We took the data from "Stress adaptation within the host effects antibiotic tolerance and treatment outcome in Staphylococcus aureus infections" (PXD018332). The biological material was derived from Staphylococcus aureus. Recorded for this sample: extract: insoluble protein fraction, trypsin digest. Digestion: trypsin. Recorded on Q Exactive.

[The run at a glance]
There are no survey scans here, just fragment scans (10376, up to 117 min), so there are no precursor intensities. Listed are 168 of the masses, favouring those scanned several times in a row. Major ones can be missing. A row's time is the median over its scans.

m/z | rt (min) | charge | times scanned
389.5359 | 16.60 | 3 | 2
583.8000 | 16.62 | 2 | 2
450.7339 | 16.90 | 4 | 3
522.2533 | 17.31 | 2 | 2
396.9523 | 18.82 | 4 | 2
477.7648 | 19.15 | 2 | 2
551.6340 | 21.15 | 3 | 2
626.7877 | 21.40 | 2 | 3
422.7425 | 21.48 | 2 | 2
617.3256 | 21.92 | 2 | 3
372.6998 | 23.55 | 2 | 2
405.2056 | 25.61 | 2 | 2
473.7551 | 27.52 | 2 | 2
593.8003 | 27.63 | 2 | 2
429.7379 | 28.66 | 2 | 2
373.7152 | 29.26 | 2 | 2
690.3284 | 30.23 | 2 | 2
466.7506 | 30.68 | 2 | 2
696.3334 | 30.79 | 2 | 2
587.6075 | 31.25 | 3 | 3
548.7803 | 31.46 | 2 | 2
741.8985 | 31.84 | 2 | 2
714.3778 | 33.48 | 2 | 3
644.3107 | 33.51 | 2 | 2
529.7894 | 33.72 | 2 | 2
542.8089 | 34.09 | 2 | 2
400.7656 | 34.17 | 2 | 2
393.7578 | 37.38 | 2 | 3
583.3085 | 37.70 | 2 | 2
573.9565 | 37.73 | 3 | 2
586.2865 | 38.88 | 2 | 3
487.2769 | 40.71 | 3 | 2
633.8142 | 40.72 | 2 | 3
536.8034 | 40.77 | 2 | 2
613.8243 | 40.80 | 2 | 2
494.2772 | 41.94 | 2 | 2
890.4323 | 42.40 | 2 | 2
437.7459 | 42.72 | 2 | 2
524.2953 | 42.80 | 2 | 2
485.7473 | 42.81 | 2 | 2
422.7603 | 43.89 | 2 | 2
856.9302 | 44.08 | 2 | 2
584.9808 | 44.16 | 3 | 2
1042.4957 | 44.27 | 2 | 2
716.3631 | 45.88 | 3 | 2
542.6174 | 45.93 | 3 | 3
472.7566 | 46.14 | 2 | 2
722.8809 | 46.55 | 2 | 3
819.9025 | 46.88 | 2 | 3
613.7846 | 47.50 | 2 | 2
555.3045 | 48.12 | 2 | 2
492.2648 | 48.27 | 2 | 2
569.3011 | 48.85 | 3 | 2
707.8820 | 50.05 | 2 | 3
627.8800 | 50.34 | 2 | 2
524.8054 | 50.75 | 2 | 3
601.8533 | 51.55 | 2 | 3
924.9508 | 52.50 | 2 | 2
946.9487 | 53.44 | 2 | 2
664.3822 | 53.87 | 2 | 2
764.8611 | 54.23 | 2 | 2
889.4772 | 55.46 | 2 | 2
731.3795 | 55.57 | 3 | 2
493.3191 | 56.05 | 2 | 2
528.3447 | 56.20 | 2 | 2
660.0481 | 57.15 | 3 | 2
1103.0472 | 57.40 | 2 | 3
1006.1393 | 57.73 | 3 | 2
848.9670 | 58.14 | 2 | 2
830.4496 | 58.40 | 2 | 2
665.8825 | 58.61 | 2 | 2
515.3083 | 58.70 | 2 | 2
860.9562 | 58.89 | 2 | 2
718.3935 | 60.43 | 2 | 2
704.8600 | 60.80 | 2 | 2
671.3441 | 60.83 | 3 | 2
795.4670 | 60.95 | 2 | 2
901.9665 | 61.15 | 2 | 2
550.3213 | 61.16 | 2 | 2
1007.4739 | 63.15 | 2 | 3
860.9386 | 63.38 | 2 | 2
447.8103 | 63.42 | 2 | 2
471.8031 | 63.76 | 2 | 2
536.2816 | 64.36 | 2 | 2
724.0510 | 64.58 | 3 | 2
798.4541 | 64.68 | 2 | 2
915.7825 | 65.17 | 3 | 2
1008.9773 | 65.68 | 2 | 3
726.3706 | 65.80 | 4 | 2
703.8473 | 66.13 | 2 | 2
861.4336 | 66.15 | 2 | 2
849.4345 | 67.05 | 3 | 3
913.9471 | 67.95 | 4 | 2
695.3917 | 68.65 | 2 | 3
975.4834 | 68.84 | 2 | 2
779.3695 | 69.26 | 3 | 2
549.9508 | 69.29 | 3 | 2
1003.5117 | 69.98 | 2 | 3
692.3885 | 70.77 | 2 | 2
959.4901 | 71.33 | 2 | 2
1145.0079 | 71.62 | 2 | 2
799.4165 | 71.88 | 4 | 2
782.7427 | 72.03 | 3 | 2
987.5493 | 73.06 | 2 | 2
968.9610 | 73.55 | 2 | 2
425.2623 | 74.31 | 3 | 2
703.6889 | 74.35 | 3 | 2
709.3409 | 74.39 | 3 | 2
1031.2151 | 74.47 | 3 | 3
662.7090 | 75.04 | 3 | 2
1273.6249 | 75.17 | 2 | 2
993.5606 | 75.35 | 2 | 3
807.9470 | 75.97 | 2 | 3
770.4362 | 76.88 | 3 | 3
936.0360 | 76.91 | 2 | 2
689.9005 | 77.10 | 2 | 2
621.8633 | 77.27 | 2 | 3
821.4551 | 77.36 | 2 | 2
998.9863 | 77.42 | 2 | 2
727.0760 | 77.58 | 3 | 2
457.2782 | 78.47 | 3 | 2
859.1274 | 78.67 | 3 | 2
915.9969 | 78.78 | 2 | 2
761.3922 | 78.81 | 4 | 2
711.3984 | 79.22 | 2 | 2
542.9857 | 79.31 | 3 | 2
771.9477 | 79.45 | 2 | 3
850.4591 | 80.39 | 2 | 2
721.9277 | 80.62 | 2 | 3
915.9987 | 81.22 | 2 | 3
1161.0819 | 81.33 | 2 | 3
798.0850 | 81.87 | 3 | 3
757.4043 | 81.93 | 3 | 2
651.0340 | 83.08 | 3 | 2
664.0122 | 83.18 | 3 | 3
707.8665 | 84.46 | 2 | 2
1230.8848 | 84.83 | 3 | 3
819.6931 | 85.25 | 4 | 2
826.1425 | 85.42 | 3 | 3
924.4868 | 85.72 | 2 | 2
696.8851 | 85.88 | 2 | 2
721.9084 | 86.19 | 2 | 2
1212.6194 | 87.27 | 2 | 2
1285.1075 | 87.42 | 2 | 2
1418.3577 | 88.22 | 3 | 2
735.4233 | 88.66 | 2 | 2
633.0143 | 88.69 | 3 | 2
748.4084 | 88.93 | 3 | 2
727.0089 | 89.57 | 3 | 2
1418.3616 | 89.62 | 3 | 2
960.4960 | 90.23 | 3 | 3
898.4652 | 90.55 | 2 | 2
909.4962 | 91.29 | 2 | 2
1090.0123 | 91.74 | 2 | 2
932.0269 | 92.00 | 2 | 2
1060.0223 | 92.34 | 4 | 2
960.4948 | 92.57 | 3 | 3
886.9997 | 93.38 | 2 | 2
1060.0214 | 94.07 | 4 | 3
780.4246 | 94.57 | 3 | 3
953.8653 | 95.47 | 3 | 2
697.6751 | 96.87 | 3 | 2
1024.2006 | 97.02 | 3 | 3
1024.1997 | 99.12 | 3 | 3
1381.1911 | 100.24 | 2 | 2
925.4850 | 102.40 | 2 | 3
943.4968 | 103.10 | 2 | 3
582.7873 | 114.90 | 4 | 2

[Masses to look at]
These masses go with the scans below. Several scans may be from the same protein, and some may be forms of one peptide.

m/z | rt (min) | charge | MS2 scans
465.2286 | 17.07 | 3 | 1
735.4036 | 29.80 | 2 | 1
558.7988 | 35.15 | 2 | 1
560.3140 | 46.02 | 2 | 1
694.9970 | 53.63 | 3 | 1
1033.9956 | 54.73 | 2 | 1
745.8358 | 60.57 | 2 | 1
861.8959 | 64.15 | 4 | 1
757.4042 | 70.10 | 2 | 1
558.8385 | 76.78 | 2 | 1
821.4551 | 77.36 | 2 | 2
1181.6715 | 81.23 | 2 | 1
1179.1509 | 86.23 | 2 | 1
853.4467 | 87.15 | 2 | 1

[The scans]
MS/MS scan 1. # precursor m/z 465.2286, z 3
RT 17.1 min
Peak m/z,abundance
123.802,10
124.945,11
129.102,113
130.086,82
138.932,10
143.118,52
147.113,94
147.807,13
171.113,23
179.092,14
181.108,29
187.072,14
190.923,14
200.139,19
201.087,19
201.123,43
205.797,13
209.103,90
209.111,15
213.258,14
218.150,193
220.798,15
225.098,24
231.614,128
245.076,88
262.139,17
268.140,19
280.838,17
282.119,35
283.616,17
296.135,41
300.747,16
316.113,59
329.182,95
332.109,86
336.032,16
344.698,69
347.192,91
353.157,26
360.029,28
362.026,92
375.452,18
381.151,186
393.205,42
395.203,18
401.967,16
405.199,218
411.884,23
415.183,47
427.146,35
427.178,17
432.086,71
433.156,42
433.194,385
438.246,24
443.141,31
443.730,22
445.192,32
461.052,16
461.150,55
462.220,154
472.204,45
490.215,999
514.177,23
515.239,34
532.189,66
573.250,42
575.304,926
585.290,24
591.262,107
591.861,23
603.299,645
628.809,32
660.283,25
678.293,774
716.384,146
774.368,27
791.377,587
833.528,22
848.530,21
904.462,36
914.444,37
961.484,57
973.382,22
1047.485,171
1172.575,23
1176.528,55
Top hit: HASHGIISEDEAK
Match probability: 0.99
From: Acetoin utilization protein AcuC (acuC, P64375)
Ions assigned: y1 = 147.113, y2 = 218.150, y3 = 347.192, y4 = 462.220, y4++ = 231.614, y5 = 591.262, y6 = 678.293, y7 = 791.377, y8 = 904.462, y9 = 961.484, y12++ = 628.809, b2 = 209.103, b3 = 296.135, b4 = 433.194, b5 = 490.215, b6 = 603.299, b7 = 716.384, b10 = 1047.485, b11 = 1176.528, y1-H2O = 129.102, y1-NH3 = 130.086, y2-H2O = 200.139, y2-NH3 = 201.123, y3-H2O = 329.182, y4-NH3 = 445.192, y5-H2O = 573.250, y6-H2O = 660.283, y8-H2O++ = 443.730, b4-H2O = 415.183, b5-H2O = 472.204, b6-H2O = 585.290, b8-H2O++ = 393.205, b9-H2O = 914.444, b10-H2O++ = 515.239, a2 = 181.108, a3 = 268.140, a4 = 405.199, a6 = 575.304, int GI-CO = 143.118, int GI = 171.113, int EA = 201.087, int SH = 225.098, int ED = 245.076, int SHG = 282.119, int DEA = 316.113, int SED = 332.109, int ASHG = 353.157, int SHGI = 395.203, int SEDE = 461.150

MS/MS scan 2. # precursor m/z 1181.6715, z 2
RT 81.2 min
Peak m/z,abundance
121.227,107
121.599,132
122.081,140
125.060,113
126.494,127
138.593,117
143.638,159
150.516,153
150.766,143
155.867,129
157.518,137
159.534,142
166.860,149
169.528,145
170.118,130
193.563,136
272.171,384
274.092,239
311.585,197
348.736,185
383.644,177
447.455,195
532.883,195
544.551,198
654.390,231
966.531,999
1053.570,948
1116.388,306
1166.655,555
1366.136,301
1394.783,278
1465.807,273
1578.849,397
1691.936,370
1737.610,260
Top hit: LTTELLLNANLLSPEQIVQPR
Match probability: 0.90
From: Acetoin utilization protein AcuC (acuC, P64375)
Ions assigned: y2 = 272.171, y8 = 966.531, y9 = 1053.570, y10 = 1166.655, y14 = 1578.849, y15 = 1691.936

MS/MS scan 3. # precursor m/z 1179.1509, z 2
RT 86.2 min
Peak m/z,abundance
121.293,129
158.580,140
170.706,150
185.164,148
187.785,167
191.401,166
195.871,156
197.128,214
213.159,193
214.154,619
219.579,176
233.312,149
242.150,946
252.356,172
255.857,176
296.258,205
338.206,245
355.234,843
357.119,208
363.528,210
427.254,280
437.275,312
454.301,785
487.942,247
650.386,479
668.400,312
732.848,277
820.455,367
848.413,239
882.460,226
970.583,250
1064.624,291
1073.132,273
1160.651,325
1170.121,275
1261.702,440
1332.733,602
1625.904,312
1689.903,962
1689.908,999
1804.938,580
Top hit: QIIVVDPM[Oxidation]LATGASAIEAITSLK
Match probability: 0.90
From: Uracil phosphoribosyltransferase (upp, P67395)
Ions assigned: y12 = 1160.651, y13 = 1261.702, y14 = 1332.733, y17 = 1689.908, y18 = 1804.938, b2 = 242.150, b3 = 355.234, b4 = 454.301, b6 = 668.400, y17-CH4SO = 1625.904, b3-NH3 = 338.206, b4-NH3 = 437.275, b6-H2O = 650.386, a2 = 214.154, int IV-CO = 185.164, int IV = 213.159, int IVVD = 427.254

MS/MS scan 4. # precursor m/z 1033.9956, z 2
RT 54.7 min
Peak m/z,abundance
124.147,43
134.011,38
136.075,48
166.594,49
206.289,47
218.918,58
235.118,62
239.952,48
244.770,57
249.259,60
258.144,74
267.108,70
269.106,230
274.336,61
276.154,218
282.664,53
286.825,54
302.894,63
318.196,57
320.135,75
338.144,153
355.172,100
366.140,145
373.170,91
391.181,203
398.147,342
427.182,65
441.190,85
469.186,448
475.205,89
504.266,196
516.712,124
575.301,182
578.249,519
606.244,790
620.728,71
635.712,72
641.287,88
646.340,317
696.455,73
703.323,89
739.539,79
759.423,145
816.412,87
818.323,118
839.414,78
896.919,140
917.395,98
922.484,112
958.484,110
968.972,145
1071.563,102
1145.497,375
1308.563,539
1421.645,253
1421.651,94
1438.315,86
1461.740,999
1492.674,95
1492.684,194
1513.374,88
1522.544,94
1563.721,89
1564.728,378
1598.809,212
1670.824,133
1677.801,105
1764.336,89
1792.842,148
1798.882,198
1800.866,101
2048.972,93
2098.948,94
Top hit: MHEAHPDVDIYIAALDEK
Match probability: 0.99
From: Uracil phosphoribosyltransferase (upp, P67395)
Ions assigned: y2 = 276.154, y3 = 391.181, y4 = 504.266, y5 = 575.301, y6 = 646.340, y7 = 759.423, y8 = 922.484, y13 = 1461.740, y14 = 1598.809, y16 = 1798.882, b2 = 269.106, b3 = 398.147, b4 = 469.186, b5 = 606.244, b7 = 818.323, b8 = 917.395, b9++ = 516.712, b10 = 1145.497, b11 = 1308.563, b12 = 1421.651, b13 = 1492.684, b14 = 1563.721, y2-H2O = 258.144, y3-H2O = 373.170, a4 = 441.190, a5 = 578.249, int HP = 235.118, int HE = 267.108, int HEA-H2O = 320.135, int HEA = 338.144, int PDVD = 427.182, int HEAH = 475.205, int PDVDIY = 703.323, imm(Y) = 136.075

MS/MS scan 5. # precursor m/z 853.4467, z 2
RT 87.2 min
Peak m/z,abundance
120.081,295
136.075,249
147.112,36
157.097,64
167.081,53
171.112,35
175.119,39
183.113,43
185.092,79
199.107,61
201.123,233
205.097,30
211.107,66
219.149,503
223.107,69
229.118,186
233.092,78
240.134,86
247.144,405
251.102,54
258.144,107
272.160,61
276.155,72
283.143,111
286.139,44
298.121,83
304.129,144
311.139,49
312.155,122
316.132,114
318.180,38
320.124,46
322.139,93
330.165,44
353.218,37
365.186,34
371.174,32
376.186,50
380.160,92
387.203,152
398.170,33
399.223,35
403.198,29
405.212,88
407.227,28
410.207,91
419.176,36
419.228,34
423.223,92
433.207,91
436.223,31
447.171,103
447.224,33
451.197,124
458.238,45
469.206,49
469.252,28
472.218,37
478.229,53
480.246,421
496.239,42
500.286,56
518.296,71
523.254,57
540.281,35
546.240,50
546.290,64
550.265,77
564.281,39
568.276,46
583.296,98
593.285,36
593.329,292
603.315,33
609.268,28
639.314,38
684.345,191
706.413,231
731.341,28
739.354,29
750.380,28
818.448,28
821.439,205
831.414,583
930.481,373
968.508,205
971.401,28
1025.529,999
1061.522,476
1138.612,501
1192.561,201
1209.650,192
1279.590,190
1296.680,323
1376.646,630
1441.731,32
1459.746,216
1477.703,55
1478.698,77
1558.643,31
Top hit: VFYSALGFDILGFEK
Match probability: 0.99
From: Acetyltransferase (ACR79_05175, W8U5G4)
Ions assigned: y1 = 147.112, y2 = 276.155, y3 = 423.223, y4 = 480.246, y5 = 593.329, y6 = 706.413, y7 = 821.439, y8 = 968.508, y9 = 1025.529, y10 = 1138.612, y11 = 1209.650, y12 = 1296.680, y13 = 1459.746, b2 = 247.144, b3 = 410.207, b5 = 568.276, y2-H2O = 258.144, y3-H2O = 405.212, y13-H2O = 1441.731, b5-H2O = 550.265, a2 = 219.149, a5 = 540.281, int LG = 171.112, int DI-CO = 201.123, int GF = 205.097, int YS-CO = 223.107, int DI = 229.118, int YS-H2O = 233.092, int YS = 251.102, int SAL = 272.160, int FY-CO = 283.143, int YSA-H2O = 304.129, int FY = 311.139, int LGF = 318.180, int GFD = 320.124, int YSA = 322.139, int FDI = 376.186, int FYS-H2O = 380.160, int FYS = 398.170, int DILG = 399.223, int LGFD = 433.207, int LGFE = 447.224, int FYSA = 469.206, imm(F) = 120.081, imm(Y) = 136.075

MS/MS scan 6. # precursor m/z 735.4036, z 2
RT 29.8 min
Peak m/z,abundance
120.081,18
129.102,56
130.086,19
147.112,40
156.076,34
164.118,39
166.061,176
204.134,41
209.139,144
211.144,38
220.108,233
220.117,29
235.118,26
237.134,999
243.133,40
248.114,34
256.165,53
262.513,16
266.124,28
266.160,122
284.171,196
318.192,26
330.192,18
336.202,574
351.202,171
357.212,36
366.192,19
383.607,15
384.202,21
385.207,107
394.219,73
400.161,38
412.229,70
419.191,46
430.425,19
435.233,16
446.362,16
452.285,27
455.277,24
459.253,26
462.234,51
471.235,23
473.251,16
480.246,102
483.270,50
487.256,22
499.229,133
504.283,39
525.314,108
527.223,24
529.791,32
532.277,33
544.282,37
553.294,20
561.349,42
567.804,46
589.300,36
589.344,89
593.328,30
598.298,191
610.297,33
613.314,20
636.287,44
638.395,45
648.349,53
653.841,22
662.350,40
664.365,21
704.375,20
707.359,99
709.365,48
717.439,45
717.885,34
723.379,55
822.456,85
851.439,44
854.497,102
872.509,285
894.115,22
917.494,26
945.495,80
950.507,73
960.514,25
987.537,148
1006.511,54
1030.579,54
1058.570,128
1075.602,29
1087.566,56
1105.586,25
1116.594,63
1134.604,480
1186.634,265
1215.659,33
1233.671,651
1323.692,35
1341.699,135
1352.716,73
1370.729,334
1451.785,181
Top hit: VHVFDHPLIQHK
Match probability: 0.99
From: Uracil phosphoribosyltransferase (upp, P67395)
Ions assigned: y1 = 147.112, y2 = 284.171, y3 = 412.229, y4 = 525.314, y5 = 638.395, y7 = 872.509, y8 = 987.537, y9 = 1134.604, y9++ = 567.804, y10 = 1233.671, y11 = 1370.729, b2 = 237.134, b3 = 336.202, b4 = 483.270, b5 = 598.298, b8 = 945.495, b8++ = 473.251, b9 = 1058.570, b9++ = 529.791, b10 = 1186.634, b11 = 1323.692, b11++ = 662.350, y1-H2O = 129.102, y1-NH3 = 130.086, y2-H2O = 266.160, y3-H2O = 394.219, y9-H2O = 1116.594, y10-H2O = 1215.659, y11-H2O = 1352.716, b3-H2O = 318.192, b11-NH3++ = 653.841, a2 = 209.139, a4 = 455.277, a8 = 917.494, a9 = 1030.579, int PL = 211.144, int HP = 235.118, int QH = 266.124, int HVF = 384.202, int FDH = 400.161, int PLIQ = 452.285, int HVFD = 499.229, int PLIQH = 589.344, imm(F) = 120.081

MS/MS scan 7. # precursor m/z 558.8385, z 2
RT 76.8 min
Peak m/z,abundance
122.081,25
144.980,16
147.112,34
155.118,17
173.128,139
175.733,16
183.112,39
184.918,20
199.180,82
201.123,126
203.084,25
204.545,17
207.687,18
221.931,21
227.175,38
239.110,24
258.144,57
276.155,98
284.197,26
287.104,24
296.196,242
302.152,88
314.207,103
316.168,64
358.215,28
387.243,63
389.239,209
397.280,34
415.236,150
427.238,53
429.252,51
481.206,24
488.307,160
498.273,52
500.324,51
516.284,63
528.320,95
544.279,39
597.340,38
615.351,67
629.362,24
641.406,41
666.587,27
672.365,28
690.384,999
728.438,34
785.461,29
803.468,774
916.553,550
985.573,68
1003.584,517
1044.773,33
Top hit: LSLLMAVLEK
Match probability: 0.99
From: DNA repair protein RadA (radA, A0A6G4IW38)
Ions assigned: y1 = 147.112, y2 = 276.155, y3 = 389.239, y4 = 488.307, y6 = 690.384, y7 = 803.468, y8 = 916.553, y9 = 1003.584, b2 = 201.123, b3 = 314.207, b6 = 629.362, b7 = 728.438, y2-H2O = 258.144, y7-H2O = 785.461, y9-H2O = 985.573, b2-H2O = 183.112, b3-H2O = 296.196, a2 = 173.128, int LL-CO = 199.180, int MA = 203.084, int LL = 227.175, int AVL = 284.197, int MAV = 302.152, int LMA = 316.168, int LLM = 358.215, int LMAV = 415.236, int LLMA = 429.252

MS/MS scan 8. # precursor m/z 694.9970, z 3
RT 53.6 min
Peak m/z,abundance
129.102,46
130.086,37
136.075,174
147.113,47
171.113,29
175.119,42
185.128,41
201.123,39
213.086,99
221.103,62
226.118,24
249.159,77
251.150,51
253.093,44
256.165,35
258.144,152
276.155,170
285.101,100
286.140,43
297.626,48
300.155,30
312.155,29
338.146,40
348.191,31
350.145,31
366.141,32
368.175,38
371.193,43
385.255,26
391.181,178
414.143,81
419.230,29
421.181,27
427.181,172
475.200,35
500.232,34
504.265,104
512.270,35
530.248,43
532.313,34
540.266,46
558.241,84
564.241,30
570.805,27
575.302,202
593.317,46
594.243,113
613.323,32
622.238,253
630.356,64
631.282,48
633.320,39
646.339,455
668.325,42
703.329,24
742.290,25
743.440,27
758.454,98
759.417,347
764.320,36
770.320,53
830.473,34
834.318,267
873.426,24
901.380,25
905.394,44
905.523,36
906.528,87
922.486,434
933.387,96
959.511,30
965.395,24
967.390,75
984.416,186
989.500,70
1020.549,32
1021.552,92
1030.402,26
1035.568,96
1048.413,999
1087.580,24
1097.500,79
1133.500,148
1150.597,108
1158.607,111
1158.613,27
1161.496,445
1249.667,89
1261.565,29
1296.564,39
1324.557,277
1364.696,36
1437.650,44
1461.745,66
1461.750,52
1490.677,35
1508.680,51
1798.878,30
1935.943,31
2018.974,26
Against scan 4, this peptide measures about 15.99 Da heavier. Shared peaks include scan 4's y3, y4, y5, y6, y7, y8, y13 and y16. Moved by the same mass: scan 4's b2 to 285.101, b3 to 414.143, b5 to 622.238, b7 to 834.318, b8 to 933.387.
Top hit: M[Oxidation]HEAHPDVDIYIAALDEK
Match probability: 0.99
From: Uracil phosphoribosyltransferase (upp, P67395)
Ions assigned: y1 = 147.113, y2 = 276.155, y3 = 391.181, y4 = 504.265, y5 = 575.302, y6 = 646.339, y7 = 759.417, y8 = 922.486, y9 = 1035.568, y10 = 1150.597, y11 = 1249.667, y12 = 1364.696, y13 = 1461.745, y16 = 1798.878, y17 = 1935.943, b2 = 285.101, b3 = 414.143, b5 = 622.238, b7 = 834.318, b8 = 933.387, b9 = 1048.413, b10 = 1161.496, b11 = 1324.557, b12 = 1437.650, b13 = 1508.680, y1-H2O = 129.102, y1-NH3 = 130.086, y2-H2O = 258.144, b2-CH4SO = 221.103, b3-CH4SO = 350.145, b4-CH4SO = 421.181, b5-CH4SO = 558.241, b7-CH4SO = 770.320, b9-CH4SO = 984.416, b9-H2O = 1030.402, b10-CH4SO = 1097.500, b13-H2O = 1490.677, a5 = 594.243, a8 = 905.394, a10 = 1133.500, a11 = 1296.564, int IA = 185.128, int PD = 213.086, int IAA = 256.165, int ALD = 300.155, int PDV = 312.155, int HEA = 338.146, int YIA = 348.191, int AALD = 371.193, int YIAA = 419.230, int PDVD = 427.181, int PDVDI = 540.266, int PDVDIY = 703.329, imm(Y) = 136.075

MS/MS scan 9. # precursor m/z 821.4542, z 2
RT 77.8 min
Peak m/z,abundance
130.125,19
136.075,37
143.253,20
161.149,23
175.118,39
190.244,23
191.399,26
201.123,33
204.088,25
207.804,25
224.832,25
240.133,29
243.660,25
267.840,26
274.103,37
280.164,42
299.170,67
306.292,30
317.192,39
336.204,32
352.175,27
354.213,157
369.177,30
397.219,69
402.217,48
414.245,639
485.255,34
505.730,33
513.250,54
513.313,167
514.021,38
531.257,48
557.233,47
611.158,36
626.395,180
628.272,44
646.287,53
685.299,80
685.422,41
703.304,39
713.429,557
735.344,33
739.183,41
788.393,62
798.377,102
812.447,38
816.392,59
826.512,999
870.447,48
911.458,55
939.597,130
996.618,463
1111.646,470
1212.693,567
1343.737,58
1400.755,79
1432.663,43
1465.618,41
Top hit: AGLGMTDGILSLVPAAR
Match probability: 0.99
From: Uracil phosphoribosyltransferase (upp, P67395)
Ions assigned: y1 = 175.118, y3 = 317.192, y4 = 414.245, y5 = 513.313, y6 = 626.395, y7 = 713.429, y8 = 826.512, y9 = 939.597, y10 = 996.618, y11 = 1111.646, y12 = 1212.693, y13 = 1343.737, y14 = 1400.755, b4 = 299.170, b6 = 531.257, b7 = 646.287, b8 = 703.304, b9 = 816.392, y4-NH3 = 397.219, b6-H2O = 513.250, b7-H2O = 628.272, b8-H2O = 685.299, b9-H2O = 798.377, b10-H2O = 911.458, a9 = 788.393, prec-H2O++ = 812.447, int LS = 201.123, int PAA = 240.133, int TDG = 274.103

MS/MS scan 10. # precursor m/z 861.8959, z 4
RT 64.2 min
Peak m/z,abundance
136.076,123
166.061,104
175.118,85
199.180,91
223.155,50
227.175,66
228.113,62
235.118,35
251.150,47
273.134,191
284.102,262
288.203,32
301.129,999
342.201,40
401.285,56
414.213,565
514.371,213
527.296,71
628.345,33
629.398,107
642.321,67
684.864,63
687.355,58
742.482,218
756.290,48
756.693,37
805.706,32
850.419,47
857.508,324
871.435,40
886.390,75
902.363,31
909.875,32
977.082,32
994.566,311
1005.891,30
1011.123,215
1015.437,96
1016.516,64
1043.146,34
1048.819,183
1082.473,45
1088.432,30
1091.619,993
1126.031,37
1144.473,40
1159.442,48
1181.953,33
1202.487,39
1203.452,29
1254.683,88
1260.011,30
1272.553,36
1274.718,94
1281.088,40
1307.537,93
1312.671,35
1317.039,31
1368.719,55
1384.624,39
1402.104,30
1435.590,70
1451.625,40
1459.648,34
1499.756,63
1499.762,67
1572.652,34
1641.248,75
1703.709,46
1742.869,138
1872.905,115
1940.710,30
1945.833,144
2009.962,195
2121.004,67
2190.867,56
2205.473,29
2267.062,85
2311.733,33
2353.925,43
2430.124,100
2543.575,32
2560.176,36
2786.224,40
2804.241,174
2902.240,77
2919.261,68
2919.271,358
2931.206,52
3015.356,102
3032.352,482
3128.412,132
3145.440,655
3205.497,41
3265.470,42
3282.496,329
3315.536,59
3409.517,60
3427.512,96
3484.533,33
Top hit: YHLLDEDEYEQHMNQMNYPHDIDIILR
Match probability: 0.99
From: Nucleoside triphosphate/diphosphate phosphatase (SAV1867, Q99T12)
Ions assigned: y1 = 175.118, y2 = 288.203, y3 = 401.285, y4 = 514.371, y5 = 629.398, y6 = 742.482, y7 = 857.508, y8 = 994.566, y9 = 1091.619, y10 = 1254.683, y11 = 1368.719, y11++ = 684.864, y12 = 1499.762, y14++ = 871.435, y15 = 1872.905, y16 = 2009.962, y18 = 2267.062, y19 = 2430.124, y22++ = 1402.104, y23++ = 1459.648, y24+++ = 1011.123, y25+++ = 1048.819, y26++ = 1641.248, b2 = 301.129, b3 = 414.213, b4 = 527.296, b5 = 642.321, b7 = 886.390, b8 = 1015.437, b10 = 1307.537, b11 = 1435.590, b12 = 1572.652, b13 = 1703.709, b17 = 2190.867, b18 = 2353.925, b23 = 2931.206, y17-NH3 = 2121.004, y22-NH3 = 2786.224, a2 = 273.134, int LL-CO = 199.180, int HL-CO = 223.155, int LL = 227.175, int PH = 235.118, int HL = 251.150, int LLD = 342.201, imm(Y) = 136.076

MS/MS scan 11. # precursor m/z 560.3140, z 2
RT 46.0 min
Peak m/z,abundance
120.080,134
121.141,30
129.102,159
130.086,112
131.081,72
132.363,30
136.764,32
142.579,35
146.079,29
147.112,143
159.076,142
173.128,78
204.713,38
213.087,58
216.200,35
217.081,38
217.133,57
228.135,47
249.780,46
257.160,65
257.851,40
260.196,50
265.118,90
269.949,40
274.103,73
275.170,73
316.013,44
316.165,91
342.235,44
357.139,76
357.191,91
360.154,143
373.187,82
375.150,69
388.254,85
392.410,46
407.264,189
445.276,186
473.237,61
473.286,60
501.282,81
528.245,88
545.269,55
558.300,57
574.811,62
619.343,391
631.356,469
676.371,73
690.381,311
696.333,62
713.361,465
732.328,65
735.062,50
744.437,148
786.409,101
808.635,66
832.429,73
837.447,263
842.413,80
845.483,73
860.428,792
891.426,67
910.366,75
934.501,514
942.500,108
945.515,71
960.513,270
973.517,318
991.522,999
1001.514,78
Top hit: KGPFAPDFIK
Match probability: 0.99
From: Nucleoside triphosphate/diphosphate phosphatase (SAV1867, Q99T12)
Ions assigned: y1 = 147.112, y2 = 260.196, y3 = 407.264, y5 = 619.343, y6 = 690.381, y7 = 837.447, y8 = 934.501, y9 = 991.522, b5 = 501.282, b7 = 713.361, b8 = 860.428, b9 = 973.517, y1-H2O = 129.102, y1-NH3 = 130.086, b7-NH3 = 696.333, b8-H2O = 842.413, a5 = 473.286, a8 = 832.429, a9 = 945.515, int PD = 213.087, int PFA = 316.165, int PDF = 360.154, int GPFA = 373.187, int PDFI = 473.237, int PFAPD = 528.245, imm(F) = 120.080

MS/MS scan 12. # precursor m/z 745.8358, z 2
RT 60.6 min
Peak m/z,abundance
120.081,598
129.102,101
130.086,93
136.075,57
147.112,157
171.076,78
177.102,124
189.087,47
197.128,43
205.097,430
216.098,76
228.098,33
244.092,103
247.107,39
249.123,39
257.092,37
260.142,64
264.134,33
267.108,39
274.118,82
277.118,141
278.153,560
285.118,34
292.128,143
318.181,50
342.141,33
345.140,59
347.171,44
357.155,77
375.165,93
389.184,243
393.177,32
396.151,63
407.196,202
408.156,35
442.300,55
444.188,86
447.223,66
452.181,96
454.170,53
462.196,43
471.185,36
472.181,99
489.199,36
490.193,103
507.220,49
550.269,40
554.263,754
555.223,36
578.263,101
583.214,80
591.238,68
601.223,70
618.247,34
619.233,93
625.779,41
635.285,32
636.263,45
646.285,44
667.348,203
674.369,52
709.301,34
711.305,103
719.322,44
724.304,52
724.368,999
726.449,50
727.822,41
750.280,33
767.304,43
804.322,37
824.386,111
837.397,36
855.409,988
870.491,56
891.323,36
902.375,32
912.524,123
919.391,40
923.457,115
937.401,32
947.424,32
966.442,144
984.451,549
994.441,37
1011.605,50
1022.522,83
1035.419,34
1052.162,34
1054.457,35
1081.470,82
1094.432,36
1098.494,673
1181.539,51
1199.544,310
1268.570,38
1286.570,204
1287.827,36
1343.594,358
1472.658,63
Top hit: FGSTNEMGIFEMK
Match probability: 0.99
From: DNA repair protein RadA (radA, A0A6G4IW38)
Ions assigned: y1 = 147.112, y2 = 278.153, y3 = 407.196, y4 = 554.263, y5 = 667.348, y6 = 724.368, y7 = 855.409, y8 = 984.451, y9 = 1098.494, y10 = 1199.544, y11 = 1286.570, y12 = 1343.594, b2 = 205.097, b3 = 292.128, b4 = 393.177, b5 = 507.220, b6 = 636.263, b7 = 767.304, b9 = 937.401, y1-H2O = 129.102, y1-NH3 = 130.086, y2-H2O = 260.142, y3-H2O = 389.184, y7-H2O = 837.397, y8-H2O = 966.442, y9-NH3 = 1081.470, y10-H2O = 1181.539, y11-H2O = 1268.570, b3-H2O = 274.118, b4-H2O = 375.165, b5-NH3 = 490.193, b6-H2O = 618.247, b6-NH3 = 619.233, b7-NH3 = 750.280, b9-H2O = 919.391, a2 = 177.102, a3 = 264.134, int ST-H2O = 171.076, int ST = 189.087, int TN = 216.098, int NE = 244.092, int FE-CO = 249.123, int FE = 277.118, int GIF = 318.181, int TNE = 345.140, int FEM = 408.156, int GIFE = 447.223, imm(F) = 120.081

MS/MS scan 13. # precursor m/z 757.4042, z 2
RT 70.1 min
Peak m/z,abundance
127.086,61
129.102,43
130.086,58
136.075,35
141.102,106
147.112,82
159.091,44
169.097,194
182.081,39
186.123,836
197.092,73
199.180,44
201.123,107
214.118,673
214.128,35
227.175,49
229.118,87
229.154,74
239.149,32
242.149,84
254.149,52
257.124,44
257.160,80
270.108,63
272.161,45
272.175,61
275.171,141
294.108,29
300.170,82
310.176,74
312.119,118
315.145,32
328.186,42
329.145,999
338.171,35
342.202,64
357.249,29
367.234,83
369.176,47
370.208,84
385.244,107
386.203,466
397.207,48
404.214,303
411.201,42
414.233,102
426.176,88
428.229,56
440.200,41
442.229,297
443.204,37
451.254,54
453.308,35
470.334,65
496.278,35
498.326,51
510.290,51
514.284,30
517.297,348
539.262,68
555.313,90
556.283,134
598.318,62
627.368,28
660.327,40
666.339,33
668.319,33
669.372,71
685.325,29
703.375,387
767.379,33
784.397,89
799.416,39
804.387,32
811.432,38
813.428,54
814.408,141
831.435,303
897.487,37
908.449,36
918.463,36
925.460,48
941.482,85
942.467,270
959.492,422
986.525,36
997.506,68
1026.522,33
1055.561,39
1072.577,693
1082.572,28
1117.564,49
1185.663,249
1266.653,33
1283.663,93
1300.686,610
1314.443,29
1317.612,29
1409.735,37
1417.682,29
Top hit: NVDILQQWIEQK
Match probability: 0.99
From: Nucleoside triphosphate/diphosphate phosphatase (SAV1867, Q99T12)
Ions assigned: y1 = 147.112, y2 = 275.171, y3 = 404.214, y4 = 517.297, y5 = 703.375, y6 = 831.435, y7 = 959.492, y8 = 1072.577, y9 = 1185.663, y10 = 1300.686, b2 = 214.118, b3 = 329.145, b4 = 442.229, b5 = 555.313, b7 = 811.432, b8 = 997.506, y1-H2O = 129.102, y1-NH3 = 130.086, y2-H2O = 257.160, y3-H2O = 386.203, y6-H2O = 813.428, y6-NH3 = 814.408, y7-H2O = 941.482, y7-NH3 = 942.467, y10-NH3 = 1283.663, b2-NH3 = 197.092, b3-NH3 = 312.119, b6-NH3 = 666.339, a2 = 186.123, a4 = 414.233, int IL-CO = 199.180, int DI-CO = 201.123, int IL = 227.175, int DI = 229.118, int LQ = 242.149, int QQ = 257.124, int WI-CO = 272.175, int WI = 300.170, int QW = 315.145, int VDI = 328.186, int DIL = 342.202, int LQQ = 370.208, int QWI = 428.229, int QQW = 443.204, int LQQW = 556.283, imm(W) = 159.091

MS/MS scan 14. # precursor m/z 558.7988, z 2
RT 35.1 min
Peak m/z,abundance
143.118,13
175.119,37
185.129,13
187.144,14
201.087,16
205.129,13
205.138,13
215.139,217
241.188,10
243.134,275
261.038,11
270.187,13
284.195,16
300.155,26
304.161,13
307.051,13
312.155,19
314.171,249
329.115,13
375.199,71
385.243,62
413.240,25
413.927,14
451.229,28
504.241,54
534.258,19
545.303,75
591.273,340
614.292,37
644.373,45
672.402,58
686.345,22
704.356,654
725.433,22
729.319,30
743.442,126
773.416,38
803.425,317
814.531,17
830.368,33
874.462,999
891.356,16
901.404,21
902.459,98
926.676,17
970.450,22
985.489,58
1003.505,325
Top hit: IEAVLSEAER
Match probability: 0.99
From: Transcription termination/antitermination protein NusA (nusA, A0A6G4QKM0)
Ions assigned: y1 = 175.119, y2 = 304.161, y3 = 375.199, y4 = 504.241, y5 = 591.273, y6 = 704.356, y7 = 803.425, y8 = 874.462, y9 = 1003.505, b2 = 243.134, b3 = 314.171, b4 = 413.240, y6-H2O = 686.345, y9-H2O = 985.489, a2 = 215.139, a4 = 385.243, int EA = 201.087, int AVL = 284.195, int EAV = 300.155

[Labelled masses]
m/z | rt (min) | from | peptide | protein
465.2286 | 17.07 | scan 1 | HASHGIISEDEAK | acuC
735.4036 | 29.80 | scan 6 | VHVFDHPLIQHK | upp
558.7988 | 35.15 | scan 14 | IEAVLSEAER | nusA
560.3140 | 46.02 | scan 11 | KGPFAPDFIK | SAV1867
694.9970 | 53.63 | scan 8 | M[Oxidation]HEAHPDVDIYIAALDEK | upp
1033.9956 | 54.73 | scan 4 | MHEAHPDVDIYIAALDEK | upp
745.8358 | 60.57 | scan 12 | FGSTNEMGIFEMK | radA
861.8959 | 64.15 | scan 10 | YHLLDEDEYEQHMNQMNYPHDIDIILR | SAV1867
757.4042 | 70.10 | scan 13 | NVDILQQWIEQK | SAV1867
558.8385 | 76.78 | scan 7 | LSLLMAVLEK | radA
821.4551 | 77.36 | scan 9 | AGLGMTDGILSLVPAAR | upp
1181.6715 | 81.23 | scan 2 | LTTELLLNANLLSPEQIVQPR | acuC
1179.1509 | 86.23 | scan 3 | QIIVVDPM[Oxidation]LATGASAIEAITSLK | upp
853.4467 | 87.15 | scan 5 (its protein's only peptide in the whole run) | VFYSALGFDILGFEK | Acetyltransferase (W8U5G4) (rests on one peptide)

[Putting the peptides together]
- Scans 1 and 2: 2 peptides of Acetoin utilization protein AcuC (acuC, P64375). These scans cover residues 34-54 and 75-87 of its 389 residues.
- Scans 3, 4, 6, 8 and 9: 4 peptides of Uracil phosphoribosyltransferase (upp, P67395). These scans cover residues 4-15, 80-96, 126-148 and 170-187 of its 209 residues.
- Scans 7 and 12: 2 peptides of DNA repair protein RadA (radA, A0A6G4IW38). These scans cover residues 254-266 and 331-340 of its 454 residues.
- Scans 10, 11 and 13: 3 peptides of Nucleoside triphosphate/diphosphate phosphatase (SAV1867, Q99T12). These scans cover residues 119-145 and 147-168 of its 180 residues.